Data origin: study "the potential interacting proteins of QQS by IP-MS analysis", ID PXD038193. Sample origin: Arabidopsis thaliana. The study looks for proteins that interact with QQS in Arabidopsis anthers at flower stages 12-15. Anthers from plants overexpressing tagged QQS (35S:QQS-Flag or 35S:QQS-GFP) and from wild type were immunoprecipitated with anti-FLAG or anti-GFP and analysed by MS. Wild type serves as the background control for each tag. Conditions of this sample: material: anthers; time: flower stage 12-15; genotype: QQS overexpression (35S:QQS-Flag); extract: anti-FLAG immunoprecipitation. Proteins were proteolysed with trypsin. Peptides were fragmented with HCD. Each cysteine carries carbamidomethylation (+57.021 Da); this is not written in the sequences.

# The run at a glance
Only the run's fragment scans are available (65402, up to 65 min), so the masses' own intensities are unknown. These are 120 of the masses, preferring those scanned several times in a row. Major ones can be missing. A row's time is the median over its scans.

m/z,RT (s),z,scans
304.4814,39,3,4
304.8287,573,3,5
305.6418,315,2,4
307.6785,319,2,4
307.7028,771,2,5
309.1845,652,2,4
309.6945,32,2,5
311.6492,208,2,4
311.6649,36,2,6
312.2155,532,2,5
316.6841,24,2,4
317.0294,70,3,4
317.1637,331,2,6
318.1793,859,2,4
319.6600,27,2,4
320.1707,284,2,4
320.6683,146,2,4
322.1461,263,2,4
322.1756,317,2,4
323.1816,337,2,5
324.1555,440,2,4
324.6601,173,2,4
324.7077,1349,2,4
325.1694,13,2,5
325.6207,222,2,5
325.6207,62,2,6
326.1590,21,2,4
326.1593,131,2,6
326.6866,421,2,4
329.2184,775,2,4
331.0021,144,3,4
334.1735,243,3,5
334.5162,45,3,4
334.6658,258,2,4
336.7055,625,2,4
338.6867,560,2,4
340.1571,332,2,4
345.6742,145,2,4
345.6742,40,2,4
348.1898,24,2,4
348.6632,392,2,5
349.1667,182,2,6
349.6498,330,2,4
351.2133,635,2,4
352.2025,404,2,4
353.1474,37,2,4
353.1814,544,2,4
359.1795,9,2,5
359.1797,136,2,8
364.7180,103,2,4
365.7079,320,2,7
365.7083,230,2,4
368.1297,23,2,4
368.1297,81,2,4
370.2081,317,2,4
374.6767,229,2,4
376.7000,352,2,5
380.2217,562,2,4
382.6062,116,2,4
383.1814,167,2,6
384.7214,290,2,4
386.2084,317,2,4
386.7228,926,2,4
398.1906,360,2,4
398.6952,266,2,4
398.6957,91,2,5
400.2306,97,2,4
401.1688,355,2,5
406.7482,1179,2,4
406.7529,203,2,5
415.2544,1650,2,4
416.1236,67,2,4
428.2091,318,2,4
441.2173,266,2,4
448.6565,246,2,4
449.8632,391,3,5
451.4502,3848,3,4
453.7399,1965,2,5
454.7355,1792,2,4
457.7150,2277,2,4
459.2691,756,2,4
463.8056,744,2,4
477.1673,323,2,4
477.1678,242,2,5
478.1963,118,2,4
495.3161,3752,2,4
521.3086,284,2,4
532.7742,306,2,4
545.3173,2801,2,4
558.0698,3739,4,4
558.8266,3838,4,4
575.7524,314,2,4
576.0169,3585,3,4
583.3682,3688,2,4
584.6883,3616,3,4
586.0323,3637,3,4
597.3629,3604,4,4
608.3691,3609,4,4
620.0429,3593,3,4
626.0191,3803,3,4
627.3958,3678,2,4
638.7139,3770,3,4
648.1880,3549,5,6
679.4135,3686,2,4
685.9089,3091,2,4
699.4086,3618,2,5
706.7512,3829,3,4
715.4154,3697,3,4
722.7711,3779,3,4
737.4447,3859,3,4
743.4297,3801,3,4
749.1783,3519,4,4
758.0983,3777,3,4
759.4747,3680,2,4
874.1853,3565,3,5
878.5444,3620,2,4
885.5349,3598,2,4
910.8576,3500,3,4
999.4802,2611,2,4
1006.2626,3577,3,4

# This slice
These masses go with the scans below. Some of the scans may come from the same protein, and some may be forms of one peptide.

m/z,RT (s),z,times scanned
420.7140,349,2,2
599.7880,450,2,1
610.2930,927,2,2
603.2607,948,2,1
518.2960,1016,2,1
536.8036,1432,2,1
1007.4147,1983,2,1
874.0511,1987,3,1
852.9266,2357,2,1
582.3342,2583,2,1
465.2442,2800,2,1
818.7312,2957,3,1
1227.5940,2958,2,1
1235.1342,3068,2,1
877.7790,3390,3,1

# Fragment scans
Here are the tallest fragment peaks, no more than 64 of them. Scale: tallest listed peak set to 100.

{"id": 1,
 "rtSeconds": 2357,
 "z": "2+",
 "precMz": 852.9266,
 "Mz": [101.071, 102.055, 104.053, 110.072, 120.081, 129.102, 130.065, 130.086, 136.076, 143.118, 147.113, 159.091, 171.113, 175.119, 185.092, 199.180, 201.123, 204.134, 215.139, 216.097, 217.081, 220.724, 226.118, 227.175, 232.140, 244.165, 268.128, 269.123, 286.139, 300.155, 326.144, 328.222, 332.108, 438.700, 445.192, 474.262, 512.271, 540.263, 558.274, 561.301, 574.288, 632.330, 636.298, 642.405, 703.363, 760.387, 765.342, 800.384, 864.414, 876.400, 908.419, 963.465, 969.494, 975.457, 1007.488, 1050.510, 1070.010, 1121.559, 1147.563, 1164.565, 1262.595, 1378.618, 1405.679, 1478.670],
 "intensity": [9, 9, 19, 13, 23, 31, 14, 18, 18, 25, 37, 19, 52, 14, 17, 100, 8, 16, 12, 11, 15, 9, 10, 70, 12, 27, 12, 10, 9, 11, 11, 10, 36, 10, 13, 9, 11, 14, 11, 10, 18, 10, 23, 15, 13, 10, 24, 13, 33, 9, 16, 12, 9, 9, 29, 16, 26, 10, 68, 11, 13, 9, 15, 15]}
Fragment assignments: 147.113 (y1), 636.298 (y5), 765.342 (y6), 864.414 (y7), 963.465 (y8), 1050.510 (y9), 1147.563 (y10), 574.288 (y10²⁺), 1262.595 (y11), 1478.670 (y13), 227.175 (b2), 328.222 (b3), 558.274 (b5), 129.102 (y1-H2O), 130.086 (y1-NH3), 540.263 (b5-H2O), 199.180 (a2), 332.108 (TDD internal), 445.192 (LTDD internal), 512.271 (PSVVE internal), 102.055 (immonium E)
Candidate: LLTDDPSVVESCLEK, 0.99
Source protein: 3-hydroxyisobutyryl-CoA hydrolase-like protein 1, mitochondrial (At3g60510, Q5XF59)

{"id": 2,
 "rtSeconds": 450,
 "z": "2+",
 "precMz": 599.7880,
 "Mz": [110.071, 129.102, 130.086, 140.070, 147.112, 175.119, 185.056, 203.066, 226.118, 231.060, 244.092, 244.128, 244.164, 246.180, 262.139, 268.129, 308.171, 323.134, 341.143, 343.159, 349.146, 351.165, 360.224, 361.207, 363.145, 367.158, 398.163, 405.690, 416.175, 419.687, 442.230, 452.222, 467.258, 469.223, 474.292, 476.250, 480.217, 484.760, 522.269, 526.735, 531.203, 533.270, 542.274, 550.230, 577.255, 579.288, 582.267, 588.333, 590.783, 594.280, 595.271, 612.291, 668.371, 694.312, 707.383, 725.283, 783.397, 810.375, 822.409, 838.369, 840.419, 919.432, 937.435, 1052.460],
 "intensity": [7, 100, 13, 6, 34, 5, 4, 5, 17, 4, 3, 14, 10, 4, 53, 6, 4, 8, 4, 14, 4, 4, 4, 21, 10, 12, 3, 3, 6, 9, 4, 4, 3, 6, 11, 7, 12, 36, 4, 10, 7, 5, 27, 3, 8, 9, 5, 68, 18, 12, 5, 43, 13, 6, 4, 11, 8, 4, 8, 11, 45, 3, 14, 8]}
Fragment assignments: 147.112 (y1), 262.139 (y2), 361.207 (y3), 474.292 (y4), 668.371 (y6), 783.397 (y7), 840.419 (y8), 484.760 (y9²⁺), 542.274 (y10²⁺), 231.060 (b2), 416.175 (b4), 531.203 (b5), 725.283 (b7), 363.145 (b7²⁺), 838.369 (b8), 419.687 (b8²⁺), 937.435 (b9), 469.223 (b9²⁺), 1052.460 (b10), 526.735 (b10²⁺), 129.102 (y1-H2O), 130.086 (y1-NH3), 244.128 (y2-H2O), 822.409 (y8-H2O), 476.250 (y9-NH3²⁺), 533.270 (y10-H2O²⁺), 341.143 (b3-H2O), 398.163 (b4-H2O), 919.432 (b9-H2O), 203.066 (a2), 810.375 (a8), 590.783 (parent-H2O²⁺), 308.171 (GHL internal), 110.071 (immonium H)
Candidate: DDKGDGHLVDK, 0.99
Source protein: 6-phosphogluconate dehydrogenase, decarboxylating 2 (PGD2, Q9FWA3)

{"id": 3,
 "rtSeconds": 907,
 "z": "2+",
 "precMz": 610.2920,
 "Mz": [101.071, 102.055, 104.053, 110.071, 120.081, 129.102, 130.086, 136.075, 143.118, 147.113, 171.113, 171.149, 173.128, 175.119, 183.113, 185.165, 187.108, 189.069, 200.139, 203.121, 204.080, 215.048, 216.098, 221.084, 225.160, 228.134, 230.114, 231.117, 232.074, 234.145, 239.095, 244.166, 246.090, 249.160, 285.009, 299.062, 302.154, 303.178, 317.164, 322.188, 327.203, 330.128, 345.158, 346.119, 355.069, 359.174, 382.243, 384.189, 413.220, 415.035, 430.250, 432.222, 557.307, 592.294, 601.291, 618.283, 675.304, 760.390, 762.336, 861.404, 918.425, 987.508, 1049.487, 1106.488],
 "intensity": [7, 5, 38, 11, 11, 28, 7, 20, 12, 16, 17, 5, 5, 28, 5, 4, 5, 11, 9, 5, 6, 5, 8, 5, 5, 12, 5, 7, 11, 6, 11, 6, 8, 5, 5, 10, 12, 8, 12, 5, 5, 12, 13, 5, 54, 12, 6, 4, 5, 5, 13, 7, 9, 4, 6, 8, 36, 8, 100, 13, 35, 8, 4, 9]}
Fragment assignments: 175.119 (y1), 303.178 (y3), 432.222 (y4), 618.283 (y6), 675.304 (y7), 762.336 (y8), 861.404 (y9), 918.425 (y10), 1106.488 (y12), 171.113 (b2), 302.154 (b3), 359.174 (b4), 143.118 (a2), 187.108 (VS internal), 189.069 (GM internal), 246.090 (GMG internal), 345.158 (GMGV internal), 102.055 (immonium E), 104.053 (immonium M)
Candidate: LGMGVSGGEEGAR, 0.99
Source protein: 6-phosphogluconate dehydrogenase, decarboxylating 2 (PGD2, Q9FWA3) (or a close relative)

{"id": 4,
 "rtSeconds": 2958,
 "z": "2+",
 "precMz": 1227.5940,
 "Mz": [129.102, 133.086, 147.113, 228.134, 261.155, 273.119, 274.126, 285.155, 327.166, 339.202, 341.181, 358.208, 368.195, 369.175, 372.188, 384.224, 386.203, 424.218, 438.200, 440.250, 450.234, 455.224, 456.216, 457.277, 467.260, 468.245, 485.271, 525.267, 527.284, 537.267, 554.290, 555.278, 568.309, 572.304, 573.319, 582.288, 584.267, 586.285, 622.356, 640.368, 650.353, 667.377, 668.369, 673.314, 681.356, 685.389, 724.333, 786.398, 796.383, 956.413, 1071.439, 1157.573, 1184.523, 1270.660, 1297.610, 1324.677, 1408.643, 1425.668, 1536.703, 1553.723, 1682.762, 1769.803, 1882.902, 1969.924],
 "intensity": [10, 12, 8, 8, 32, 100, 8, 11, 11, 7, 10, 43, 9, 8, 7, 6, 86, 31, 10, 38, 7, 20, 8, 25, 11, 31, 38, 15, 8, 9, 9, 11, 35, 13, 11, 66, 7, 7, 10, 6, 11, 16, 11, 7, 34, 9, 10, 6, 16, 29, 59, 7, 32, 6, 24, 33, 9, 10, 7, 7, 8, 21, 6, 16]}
Fragment assignments: 147.113 (y1), 261.155 (y2), 424.218 (y3), 525.267 (y4), 582.288 (y5), 681.356 (y6), 796.383 (y7), 956.413 (y8), 1071.439 (y9), 1184.523 (y10), 1297.610 (y11), 1425.668 (y12), 1553.723 (y13), 1682.762 (y14), 1769.803 (y15), 1969.924 (y17), 273.119 (b3), 386.203 (b4), 485.271 (b5), 572.304 (b6), 685.389 (b7), 1157.573 (b11), 1270.660 (b12), 129.102 (y1-H2O), 1408.643 (y12-NH3), 1536.703 (y13-NH3), 368.195 (b4-H2O), 369.175 (b4-NH3), 467.260 (b5-H2O), 468.245 (b5-NH3), 554.290 (b6-H2O), 555.278 (b6-NH3), 667.377 (b7-H2O), 358.208 (a4), 457.277 (a5), 228.134 (NL internal), 285.155 (GNL internal), 384.224 (GNLV internal)
Candidate: TGNLVSLSEQQLIDCDVGTYNK, 0.99
Source protein: Uncharacterized protein (At1g06260, A0A654E8A8)

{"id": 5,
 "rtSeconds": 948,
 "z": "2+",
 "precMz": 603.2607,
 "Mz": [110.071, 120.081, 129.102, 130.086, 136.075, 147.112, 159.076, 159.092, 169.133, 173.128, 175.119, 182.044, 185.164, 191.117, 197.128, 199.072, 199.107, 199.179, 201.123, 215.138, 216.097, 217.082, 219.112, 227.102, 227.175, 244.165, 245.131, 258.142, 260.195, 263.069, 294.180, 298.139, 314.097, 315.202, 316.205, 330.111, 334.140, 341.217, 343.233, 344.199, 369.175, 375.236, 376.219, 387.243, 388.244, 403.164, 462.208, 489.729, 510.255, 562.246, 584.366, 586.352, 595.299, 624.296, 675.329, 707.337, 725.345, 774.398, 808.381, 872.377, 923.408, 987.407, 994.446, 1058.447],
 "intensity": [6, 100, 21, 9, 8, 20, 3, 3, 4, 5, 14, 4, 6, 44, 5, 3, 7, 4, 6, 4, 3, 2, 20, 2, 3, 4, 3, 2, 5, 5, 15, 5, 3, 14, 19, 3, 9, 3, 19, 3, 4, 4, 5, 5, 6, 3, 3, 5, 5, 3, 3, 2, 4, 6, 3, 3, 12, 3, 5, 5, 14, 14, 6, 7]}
Fragment assignments: 147.112 (y1), 294.180 (y2), 510.255 (y4), 624.296 (y5), 725.345 (y6), 872.377 (y7), 987.407 (y8), 1058.447 (y9), 219.112 (b2), 334.140 (b3), 129.102 (y1-H2O), 130.086 (y1-NH3), 707.337 (y6-H2O), 808.381 (y7-CH4SO), 923.408 (y8-CH4SO), 994.446 (y9-CH4SO), 191.117 (a2), 199.072 (SE-H2O internal), 216.097 (TN internal), 217.082 (SE internal), 263.069 (DM(ox) internal), 120.081 (immonium F)
Candidate: FADM(ox)TNSEFK, 0.99
Source protein: Uncharacterized protein (At1g06260, A0A654E8A8)

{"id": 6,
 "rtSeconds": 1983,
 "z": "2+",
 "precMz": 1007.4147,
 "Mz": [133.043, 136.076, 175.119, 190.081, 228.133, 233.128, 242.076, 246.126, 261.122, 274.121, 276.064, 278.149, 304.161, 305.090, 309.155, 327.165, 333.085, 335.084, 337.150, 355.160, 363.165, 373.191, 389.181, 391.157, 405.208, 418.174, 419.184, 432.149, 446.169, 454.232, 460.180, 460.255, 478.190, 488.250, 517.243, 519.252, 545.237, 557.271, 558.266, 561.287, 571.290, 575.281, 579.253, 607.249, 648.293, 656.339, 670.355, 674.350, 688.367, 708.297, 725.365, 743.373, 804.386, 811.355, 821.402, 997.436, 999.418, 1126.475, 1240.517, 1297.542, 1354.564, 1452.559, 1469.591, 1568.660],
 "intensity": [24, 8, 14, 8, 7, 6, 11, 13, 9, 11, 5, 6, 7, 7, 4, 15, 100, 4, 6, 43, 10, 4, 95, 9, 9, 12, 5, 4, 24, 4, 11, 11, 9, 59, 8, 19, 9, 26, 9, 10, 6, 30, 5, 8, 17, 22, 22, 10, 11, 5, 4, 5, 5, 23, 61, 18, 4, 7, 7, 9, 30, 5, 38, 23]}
Fragment assignments: 175.119 (y1), 304.161 (y2), 405.208 (y3), 519.252 (y4), 648.293 (y5), 811.355 (y6), 997.436 (y7), 1126.475 (y8), 1240.517 (y9), 1297.542 (y10), 1354.564 (y11), 1469.591 (y12), 1568.660 (y13), 333.085 (b3), 446.169 (b4), 545.237 (b5), 1452.559 (y12-NH3), 305.090 (a3), 418.174 (a4), 517.243 (a5), 373.191 (CIV internal), 133.043 (immonium C(cam)), 136.076 (immonium Y)
Candidate: GDCIVDGGNEWYENTER, 0.99
Source protein: 6-phosphogluconate dehydrogenase, decarboxylating 2 (PGD2, Q9FWA3)

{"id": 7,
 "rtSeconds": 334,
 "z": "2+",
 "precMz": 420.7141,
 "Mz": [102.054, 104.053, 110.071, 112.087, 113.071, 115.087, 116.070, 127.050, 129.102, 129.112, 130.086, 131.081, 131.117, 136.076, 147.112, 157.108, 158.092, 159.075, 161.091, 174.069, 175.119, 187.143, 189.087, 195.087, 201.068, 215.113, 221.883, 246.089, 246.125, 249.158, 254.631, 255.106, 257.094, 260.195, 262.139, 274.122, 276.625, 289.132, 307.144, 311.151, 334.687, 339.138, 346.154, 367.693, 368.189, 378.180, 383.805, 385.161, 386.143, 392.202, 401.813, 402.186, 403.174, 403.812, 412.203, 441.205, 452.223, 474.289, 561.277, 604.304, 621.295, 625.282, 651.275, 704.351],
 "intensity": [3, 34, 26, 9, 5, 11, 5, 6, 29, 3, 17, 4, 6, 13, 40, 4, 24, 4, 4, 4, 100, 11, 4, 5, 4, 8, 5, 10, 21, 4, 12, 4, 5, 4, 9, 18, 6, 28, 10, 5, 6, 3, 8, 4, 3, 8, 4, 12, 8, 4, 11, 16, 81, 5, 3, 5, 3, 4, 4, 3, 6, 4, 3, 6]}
Against scan 2, the neutral mass is about 358.15 Da lighter. The peaks in common include that scan's y1, y2 and y4.
Fragment assignments: 147.112 (y1), 262.139 (y2), 474.289 (y4), 334.687 (y6²⁺), 392.202 (y7²⁺), 129.102 (y1-H2O), 130.086 (y1-NH3), 561.277 (b6-H2O), 412.203 (parent-NH3²⁺), 110.071 (immonium H)
Candidate: GDGHLVDK, 0.99
Source protein: 6-phosphogluconate dehydrogenase, decarboxylating 2 (PGD2, Q9FWA3)

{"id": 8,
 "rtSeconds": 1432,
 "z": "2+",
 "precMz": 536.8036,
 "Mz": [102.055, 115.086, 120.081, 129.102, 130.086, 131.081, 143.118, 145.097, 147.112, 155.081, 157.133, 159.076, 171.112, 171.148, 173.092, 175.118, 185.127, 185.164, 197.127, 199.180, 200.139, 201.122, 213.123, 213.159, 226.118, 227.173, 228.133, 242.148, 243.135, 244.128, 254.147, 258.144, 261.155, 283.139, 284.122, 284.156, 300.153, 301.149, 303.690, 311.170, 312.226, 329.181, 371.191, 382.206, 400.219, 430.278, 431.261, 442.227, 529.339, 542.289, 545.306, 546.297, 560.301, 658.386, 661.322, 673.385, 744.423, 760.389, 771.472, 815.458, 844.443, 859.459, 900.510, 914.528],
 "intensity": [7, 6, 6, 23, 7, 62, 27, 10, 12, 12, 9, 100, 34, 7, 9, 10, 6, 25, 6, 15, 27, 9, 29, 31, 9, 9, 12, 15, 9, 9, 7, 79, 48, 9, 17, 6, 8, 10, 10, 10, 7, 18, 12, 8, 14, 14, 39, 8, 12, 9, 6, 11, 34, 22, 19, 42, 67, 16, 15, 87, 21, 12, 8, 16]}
Fragment assignments: 147.112 (y1), 261.155 (y2), 431.261 (y4), 560.301 (y5), 673.385 (y6), 744.423 (y7), 815.458 (y8), 914.528 (y9), 159.076 (b2), 258.144 (b3), 329.181 (b4), 400.219 (b5), 129.102 (y1-H2O), 130.086 (y1-NH3), 244.128 (y2-NH3), 542.289 (y5-H2O), 311.170 (b4-H2O), 382.206 (b5-H2O), 131.081 (a2), 143.118 (AV-CO internal), 157.133 (AI-CO internal), 171.112 (AV internal), 185.127 (AI internal), 200.139 (IN-CO internal), 228.133 (IN internal), 242.148 (AVA internal), 243.135 (IE internal), 300.153 (IEG internal), 371.191 (AIEG internal), 102.055 (immonium E)
Candidate: SAVAAIEGINK, 0.99
Source protein: Uncharacterized protein (At1g06260, A0A654E8A8)

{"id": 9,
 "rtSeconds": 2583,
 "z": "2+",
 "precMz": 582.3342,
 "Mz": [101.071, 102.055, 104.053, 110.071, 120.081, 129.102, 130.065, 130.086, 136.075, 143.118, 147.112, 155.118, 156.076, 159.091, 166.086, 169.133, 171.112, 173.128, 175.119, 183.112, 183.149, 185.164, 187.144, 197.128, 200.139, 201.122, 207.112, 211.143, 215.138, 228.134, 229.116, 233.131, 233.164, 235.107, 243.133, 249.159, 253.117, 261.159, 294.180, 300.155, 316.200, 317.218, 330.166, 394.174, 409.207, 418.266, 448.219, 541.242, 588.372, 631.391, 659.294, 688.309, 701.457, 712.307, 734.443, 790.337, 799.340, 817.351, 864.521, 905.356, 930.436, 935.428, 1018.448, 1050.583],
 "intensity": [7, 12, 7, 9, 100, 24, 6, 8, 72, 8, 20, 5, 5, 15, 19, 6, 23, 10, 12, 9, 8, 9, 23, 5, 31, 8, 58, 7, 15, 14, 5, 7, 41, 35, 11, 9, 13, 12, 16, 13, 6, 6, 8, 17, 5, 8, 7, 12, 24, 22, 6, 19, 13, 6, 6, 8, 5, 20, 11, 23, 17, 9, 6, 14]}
Fragment assignments: 147.112 (y1), 317.218 (y3), 418.266 (y4), 588.372 (y6), 701.457 (y7), 864.521 (y8), 1050.583 (y10), 171.112 (b2), 300.155 (b3), 129.102 (y1-H2O), 130.086 (y1-NH3), 143.118 (a2), 102.055 (immonium E), 136.075 (immonium Y)
Candidate: LGEYLGLTGLK, 0.99
Source protein: 3-hydroxyisobutyryl-CoA hydrolase-like protein 1, mitochondrial (At3g60510, Q5XF59)
Probable second peptide in the scan: AYLEFFCSK (2+), giving 235.107 (b2), 394.174 (y3), 541.242 (y4), 688.309 (y5), 817.351 (y6), 930.436 (y7)

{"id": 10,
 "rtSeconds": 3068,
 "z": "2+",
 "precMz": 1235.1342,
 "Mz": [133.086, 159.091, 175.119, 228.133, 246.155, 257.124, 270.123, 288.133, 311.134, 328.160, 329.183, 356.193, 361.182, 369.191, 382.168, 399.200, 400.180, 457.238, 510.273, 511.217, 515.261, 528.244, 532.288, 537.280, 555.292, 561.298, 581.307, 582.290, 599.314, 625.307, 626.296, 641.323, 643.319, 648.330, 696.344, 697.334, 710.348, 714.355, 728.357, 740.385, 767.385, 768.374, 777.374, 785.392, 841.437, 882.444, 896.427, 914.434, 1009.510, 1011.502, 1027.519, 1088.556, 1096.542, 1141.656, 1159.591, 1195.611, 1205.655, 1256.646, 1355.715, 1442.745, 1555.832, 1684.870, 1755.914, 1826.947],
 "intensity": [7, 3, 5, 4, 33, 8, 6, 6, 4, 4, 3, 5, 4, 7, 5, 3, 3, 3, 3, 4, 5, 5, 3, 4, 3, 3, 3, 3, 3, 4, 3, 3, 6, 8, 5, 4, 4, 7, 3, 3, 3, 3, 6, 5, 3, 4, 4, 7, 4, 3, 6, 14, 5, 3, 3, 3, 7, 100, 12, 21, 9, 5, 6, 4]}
Fragment assignments: 175.119 (y1), 246.155 (y2), 361.182 (y3), 561.298 (y5), 648.330 (y6), 777.374 (y7), 1088.556 (y10), 1159.591 (y11), 1256.646 (y12), 1355.715 (y13), 1442.745 (y14), 1555.832 (y15), 1684.870 (y16), 1755.914 (y17), 1826.947 (y18), 288.133 (b2), 515.261 (b4), 643.319 (b5), 714.355 (b6), 785.392 (b7), 914.434 (b8), 1027.519 (b9), 457.238 (y4-NH3), 270.123 (b2-H2O), 369.191 (b3-H2O), 625.307 (b5-H2O), 626.296 (b5-NH3), 696.344 (b6-H2O), 697.334 (b6-NH3), 767.385 (b7-H2O), 896.427 (b8-H2O), 1009.510 (b9-H2O), 1096.542 (b10-H2O), 1195.611 (b11-H2O), 228.133 (VQ internal), 257.124 (QQ internal), 328.160 (QQA internal), 329.183 (TVQ internal), 356.193 (VQQ internal), 399.200 (QQAA internal), 400.180 (QAAE internal), 159.091 (immonium W)
Candidate: WTVQQAAELSVPAPTIESSLDAR, 0.99
Source protein: 6-phosphogluconate dehydrogenase, decarboxylating 2 (PGD2, Q9FWA3)

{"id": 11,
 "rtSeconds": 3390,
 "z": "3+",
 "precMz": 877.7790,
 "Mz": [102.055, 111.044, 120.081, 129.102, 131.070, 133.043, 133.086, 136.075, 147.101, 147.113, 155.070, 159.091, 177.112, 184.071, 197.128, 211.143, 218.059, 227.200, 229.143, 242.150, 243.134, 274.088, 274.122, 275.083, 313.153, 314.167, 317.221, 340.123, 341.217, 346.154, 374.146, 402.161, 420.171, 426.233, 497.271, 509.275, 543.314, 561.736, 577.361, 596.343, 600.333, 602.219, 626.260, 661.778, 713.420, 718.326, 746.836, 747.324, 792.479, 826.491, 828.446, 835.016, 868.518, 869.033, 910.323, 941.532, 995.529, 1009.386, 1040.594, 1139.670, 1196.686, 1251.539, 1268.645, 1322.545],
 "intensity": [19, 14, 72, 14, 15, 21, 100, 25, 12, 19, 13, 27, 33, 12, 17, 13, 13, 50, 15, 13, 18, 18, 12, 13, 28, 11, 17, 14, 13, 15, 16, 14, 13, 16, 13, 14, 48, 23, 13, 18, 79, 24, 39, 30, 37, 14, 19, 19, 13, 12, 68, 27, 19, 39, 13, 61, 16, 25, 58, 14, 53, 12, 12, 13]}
Fragment assignments: 147.113 (y1), 317.221 (y3), 543.314 (y5), 600.333 (y6), 713.420 (y7), 828.446 (y8), 941.532 (y9), 1040.594 (y10), 1139.670 (y11), 1196.686 (y12), 420.171 (b5), 910.323 (b10), 1009.386 (b11), 1322.545 (b14), 129.102 (y1-H2O), 402.161 (b5-H2O), 242.150 (ALG internal), 341.217 (ALGV internal), 102.055 (immonium E), 133.043 (immonium C(cam))
Candidate: SSSSACGSADVLEALGVVLDLGPEGIK, 0.99
Source protein: Anthranilate phosphoribosyltransferase, chloroplastic (PAT1, Q02166)

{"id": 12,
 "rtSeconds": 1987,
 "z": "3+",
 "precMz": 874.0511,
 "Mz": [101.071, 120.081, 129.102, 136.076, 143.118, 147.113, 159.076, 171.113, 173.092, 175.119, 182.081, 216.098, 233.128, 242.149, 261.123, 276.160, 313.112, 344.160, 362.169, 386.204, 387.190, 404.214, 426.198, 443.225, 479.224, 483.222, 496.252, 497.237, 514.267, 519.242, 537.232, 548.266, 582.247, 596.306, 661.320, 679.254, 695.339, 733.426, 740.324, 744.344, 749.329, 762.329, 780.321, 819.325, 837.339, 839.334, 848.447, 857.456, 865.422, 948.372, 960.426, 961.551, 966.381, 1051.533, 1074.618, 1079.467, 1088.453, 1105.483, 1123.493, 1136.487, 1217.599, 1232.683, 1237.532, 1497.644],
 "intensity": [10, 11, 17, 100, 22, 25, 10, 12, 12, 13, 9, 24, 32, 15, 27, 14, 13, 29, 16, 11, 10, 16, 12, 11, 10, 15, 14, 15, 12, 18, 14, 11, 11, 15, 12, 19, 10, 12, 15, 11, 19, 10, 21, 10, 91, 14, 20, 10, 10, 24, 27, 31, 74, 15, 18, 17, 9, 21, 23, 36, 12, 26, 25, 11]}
Fragment assignments: 147.113 (y1), 276.160 (y2), 404.214 (y3), 519.242 (y4), 780.321 (y6), 837.339 (y7), 966.381 (y8), 1079.467 (y9), 1136.487 (y10), 1237.532 (y11), 1497.644 (y13), 749.329 (y13²⁺), 216.098 (b2), 443.225 (b5), 514.267 (b6), 744.344 (b8), 960.426 (b10), 1123.493 (b11), 129.102 (y1-H2O), 386.204 (y3-H2O), 387.190 (y3-NH3), 819.325 (y7-H2O), 948.372 (y8-H2O), 740.324 (y13-H2O²⁺), 313.112 (b4-NH3), 426.198 (b5-NH3), 496.252 (b6-H2O), 497.237 (b6-NH3), 1105.483 (b11-H2O), 143.118 (GL-CO internal), 159.076 (TG internal), 171.113 (GL internal), 173.092 (AT internal), 233.128 (YP-CO internal), 242.149 (GLA internal), 261.123 (YP internal), 344.160 (PYT-H2O internal), 362.169 (PYT internal), 661.320 (PYTGIE internal), 101.071 (immonium Q), 136.076 (immonium Y)
Candidate: TNGGLATETDYPYTGIEGTCDQEK, 0.99
Source protein: Uncharacterized protein (At1g06260, A0A654E8A8)

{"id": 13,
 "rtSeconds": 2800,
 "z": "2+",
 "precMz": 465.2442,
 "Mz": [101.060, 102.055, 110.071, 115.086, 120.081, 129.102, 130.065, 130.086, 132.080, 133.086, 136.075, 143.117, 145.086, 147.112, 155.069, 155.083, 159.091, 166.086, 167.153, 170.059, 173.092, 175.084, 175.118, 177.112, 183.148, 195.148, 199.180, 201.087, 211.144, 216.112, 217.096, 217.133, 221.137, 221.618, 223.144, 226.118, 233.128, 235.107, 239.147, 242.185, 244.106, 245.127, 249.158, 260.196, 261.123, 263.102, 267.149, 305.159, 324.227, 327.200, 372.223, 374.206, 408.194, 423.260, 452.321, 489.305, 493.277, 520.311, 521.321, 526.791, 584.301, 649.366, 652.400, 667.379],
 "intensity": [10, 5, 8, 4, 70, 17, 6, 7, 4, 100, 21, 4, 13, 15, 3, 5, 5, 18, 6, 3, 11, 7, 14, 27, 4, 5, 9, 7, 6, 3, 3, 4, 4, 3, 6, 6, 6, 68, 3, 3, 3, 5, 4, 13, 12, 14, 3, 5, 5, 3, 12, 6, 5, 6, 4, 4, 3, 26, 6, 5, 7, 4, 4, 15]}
Fragment assignments: 147.112 (y1), 260.196 (y2), 423.260 (y3), 520.311 (y4), 667.379 (y5), 263.102 (b2), 129.102 (y1-H2O), 130.086 (y1-NH3), 242.185 (y2-H2O), 235.107 (a2), 374.206 (PYL internal), 408.194 (FPY internal), 120.081 (immonium F), 136.075 (immonium Y)
Candidate: DFFPYLK, 0.99
Source protein: Ent-kaurene oxidase, chloroplastic (KO, Q93ZB2)

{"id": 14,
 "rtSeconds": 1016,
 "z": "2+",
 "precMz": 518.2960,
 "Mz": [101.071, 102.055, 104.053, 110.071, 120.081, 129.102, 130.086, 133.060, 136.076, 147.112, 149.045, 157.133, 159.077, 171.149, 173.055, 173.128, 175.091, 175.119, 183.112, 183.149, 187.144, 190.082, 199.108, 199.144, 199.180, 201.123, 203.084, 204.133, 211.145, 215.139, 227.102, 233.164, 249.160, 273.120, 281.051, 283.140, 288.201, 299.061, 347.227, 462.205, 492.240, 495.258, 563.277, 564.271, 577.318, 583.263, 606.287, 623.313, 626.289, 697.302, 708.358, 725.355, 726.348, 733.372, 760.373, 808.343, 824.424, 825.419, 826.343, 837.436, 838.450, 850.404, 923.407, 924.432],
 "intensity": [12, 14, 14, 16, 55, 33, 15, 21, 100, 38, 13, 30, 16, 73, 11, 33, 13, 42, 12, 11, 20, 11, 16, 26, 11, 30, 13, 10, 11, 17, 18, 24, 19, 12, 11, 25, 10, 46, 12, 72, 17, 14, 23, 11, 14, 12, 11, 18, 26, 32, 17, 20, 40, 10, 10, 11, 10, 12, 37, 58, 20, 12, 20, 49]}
Fragment assignments: 147.112 (y1), 495.258 (y4), 623.313 (y5), 837.436 (y7), 199.144 (b2), 129.102 (y1-H2O), 130.086 (y1-NH3), 606.287 (y5-NH3), 171.149 (a2), 101.071 (immonium Q), 136.076 (immonium Y)
Candidate: VVTIQGYQK, 0.98
Source protein: Uncharacterized protein (At1g06260, A0A654E8A8)

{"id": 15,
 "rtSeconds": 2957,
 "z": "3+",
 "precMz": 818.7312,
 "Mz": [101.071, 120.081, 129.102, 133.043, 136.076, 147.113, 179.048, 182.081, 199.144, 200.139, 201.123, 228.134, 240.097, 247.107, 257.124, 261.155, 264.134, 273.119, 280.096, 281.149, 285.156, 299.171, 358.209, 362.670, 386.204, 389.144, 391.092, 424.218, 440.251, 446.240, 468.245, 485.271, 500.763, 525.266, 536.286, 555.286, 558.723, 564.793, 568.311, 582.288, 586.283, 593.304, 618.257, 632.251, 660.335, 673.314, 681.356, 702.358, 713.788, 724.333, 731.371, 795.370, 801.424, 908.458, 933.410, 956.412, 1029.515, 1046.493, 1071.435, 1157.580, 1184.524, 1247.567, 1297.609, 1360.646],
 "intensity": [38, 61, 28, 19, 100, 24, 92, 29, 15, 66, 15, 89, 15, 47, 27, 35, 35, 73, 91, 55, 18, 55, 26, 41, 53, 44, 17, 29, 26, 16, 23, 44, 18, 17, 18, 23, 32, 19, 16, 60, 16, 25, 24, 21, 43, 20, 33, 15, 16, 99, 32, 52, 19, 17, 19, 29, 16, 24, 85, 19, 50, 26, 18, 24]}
The same neutral mass as scan 4, in a different charge state and at about the same time. Recurring here: that scan's y3, y4, y5, y6, y8, y9, y10 and y11.
Fragment assignments: 147.113 (y1), 261.155 (y2), 424.218 (y3), 525.266 (y4), 582.288 (y5), 681.356 (y6), 956.412 (y8), 1071.435 (y9), 1184.524 (y10), 1297.609 (y11), 273.119 (b3), 386.204 (b4), 485.271 (b5), 1029.515 (b10), 1157.580 (b11), 129.102 (y1-H2O), 468.245 (b5-NH3), 358.209 (a4), 285.156 (GNL internal), 391.092 (DCD internal), 101.071 (immonium Q), 133.043 (immonium C(cam)), 136.076 (immonium Y)
Candidate: TGNLVSLSEQQLIDCDVGTYNK, 0.99
Source protein: Uncharacterized protein (At1g06260, A0A654E8A8)

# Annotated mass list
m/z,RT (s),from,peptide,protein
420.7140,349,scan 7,GDGHLVDK,PGD2
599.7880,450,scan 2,DDKGDGHLVDK,PGD2
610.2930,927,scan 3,LGMGVSGGEEGAR,PGD2 (or a close relative)
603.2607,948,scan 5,FADM(ox)TNSEFK,Uncharacterized protein (A0A654E8A8)
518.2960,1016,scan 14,VVTIQGYQK,Uncharacterized protein (A0A654E8A8)
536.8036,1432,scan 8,SAVAAIEGINK,Uncharacterized protein (A0A654E8A8)
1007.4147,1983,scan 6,GDCIVDGGNEWYENTER,PGD2
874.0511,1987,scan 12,TNGGLATETDYPYTGIEGTCDQEK,Uncharacterized protein (A0A654E8A8)
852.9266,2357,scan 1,LLTDDPSVVESCLEK,At3g60510
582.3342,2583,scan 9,LGEYLGLTGLK,At3g60510
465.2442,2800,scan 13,DFFPYLK,KO
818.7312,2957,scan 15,TGNLVSLSEQQLIDCDVGTYNK,Uncharacterized protein (A0A654E8A8)
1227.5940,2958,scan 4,TGNLVSLSEQQLIDCDVGTYNK,Uncharacterized protein (A0A654E8A8)
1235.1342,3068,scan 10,WTVQQAAELSVPAPTIESSLDAR,PGD2
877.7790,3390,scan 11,SSSSACGSADVLEALGVVLDLGPEGIK,PAT1

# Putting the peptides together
- Scans 1 and 9: 2 peptides of 3-hydroxyisobutyryl-CoA hydrolase-like protein 1, mitochondrial (At3g60510, Q5XF59). These scans cover residues 192-202 and 233-247 of its 401 residues.
- Scans 2, 3, 6, 7 and 10: 5 peptides of 6-phosphogluconate dehydrogenase, decarboxylating 2 (PGD2, Q9FWA3). These scans cover residues 99-115, 128-140, 248-258 and 271-293 of its 486 residues. 1 of the peptides could also come from a close relative.
- Scans 4, 5, 8, 12, 14 and 15: 5 peptides of Uncharacterized protein (At1g06260, A0A654E8A8). These scans cover residues 91-100, 155-165, 168-189, 205-228 and 233-241 of its 343 residues.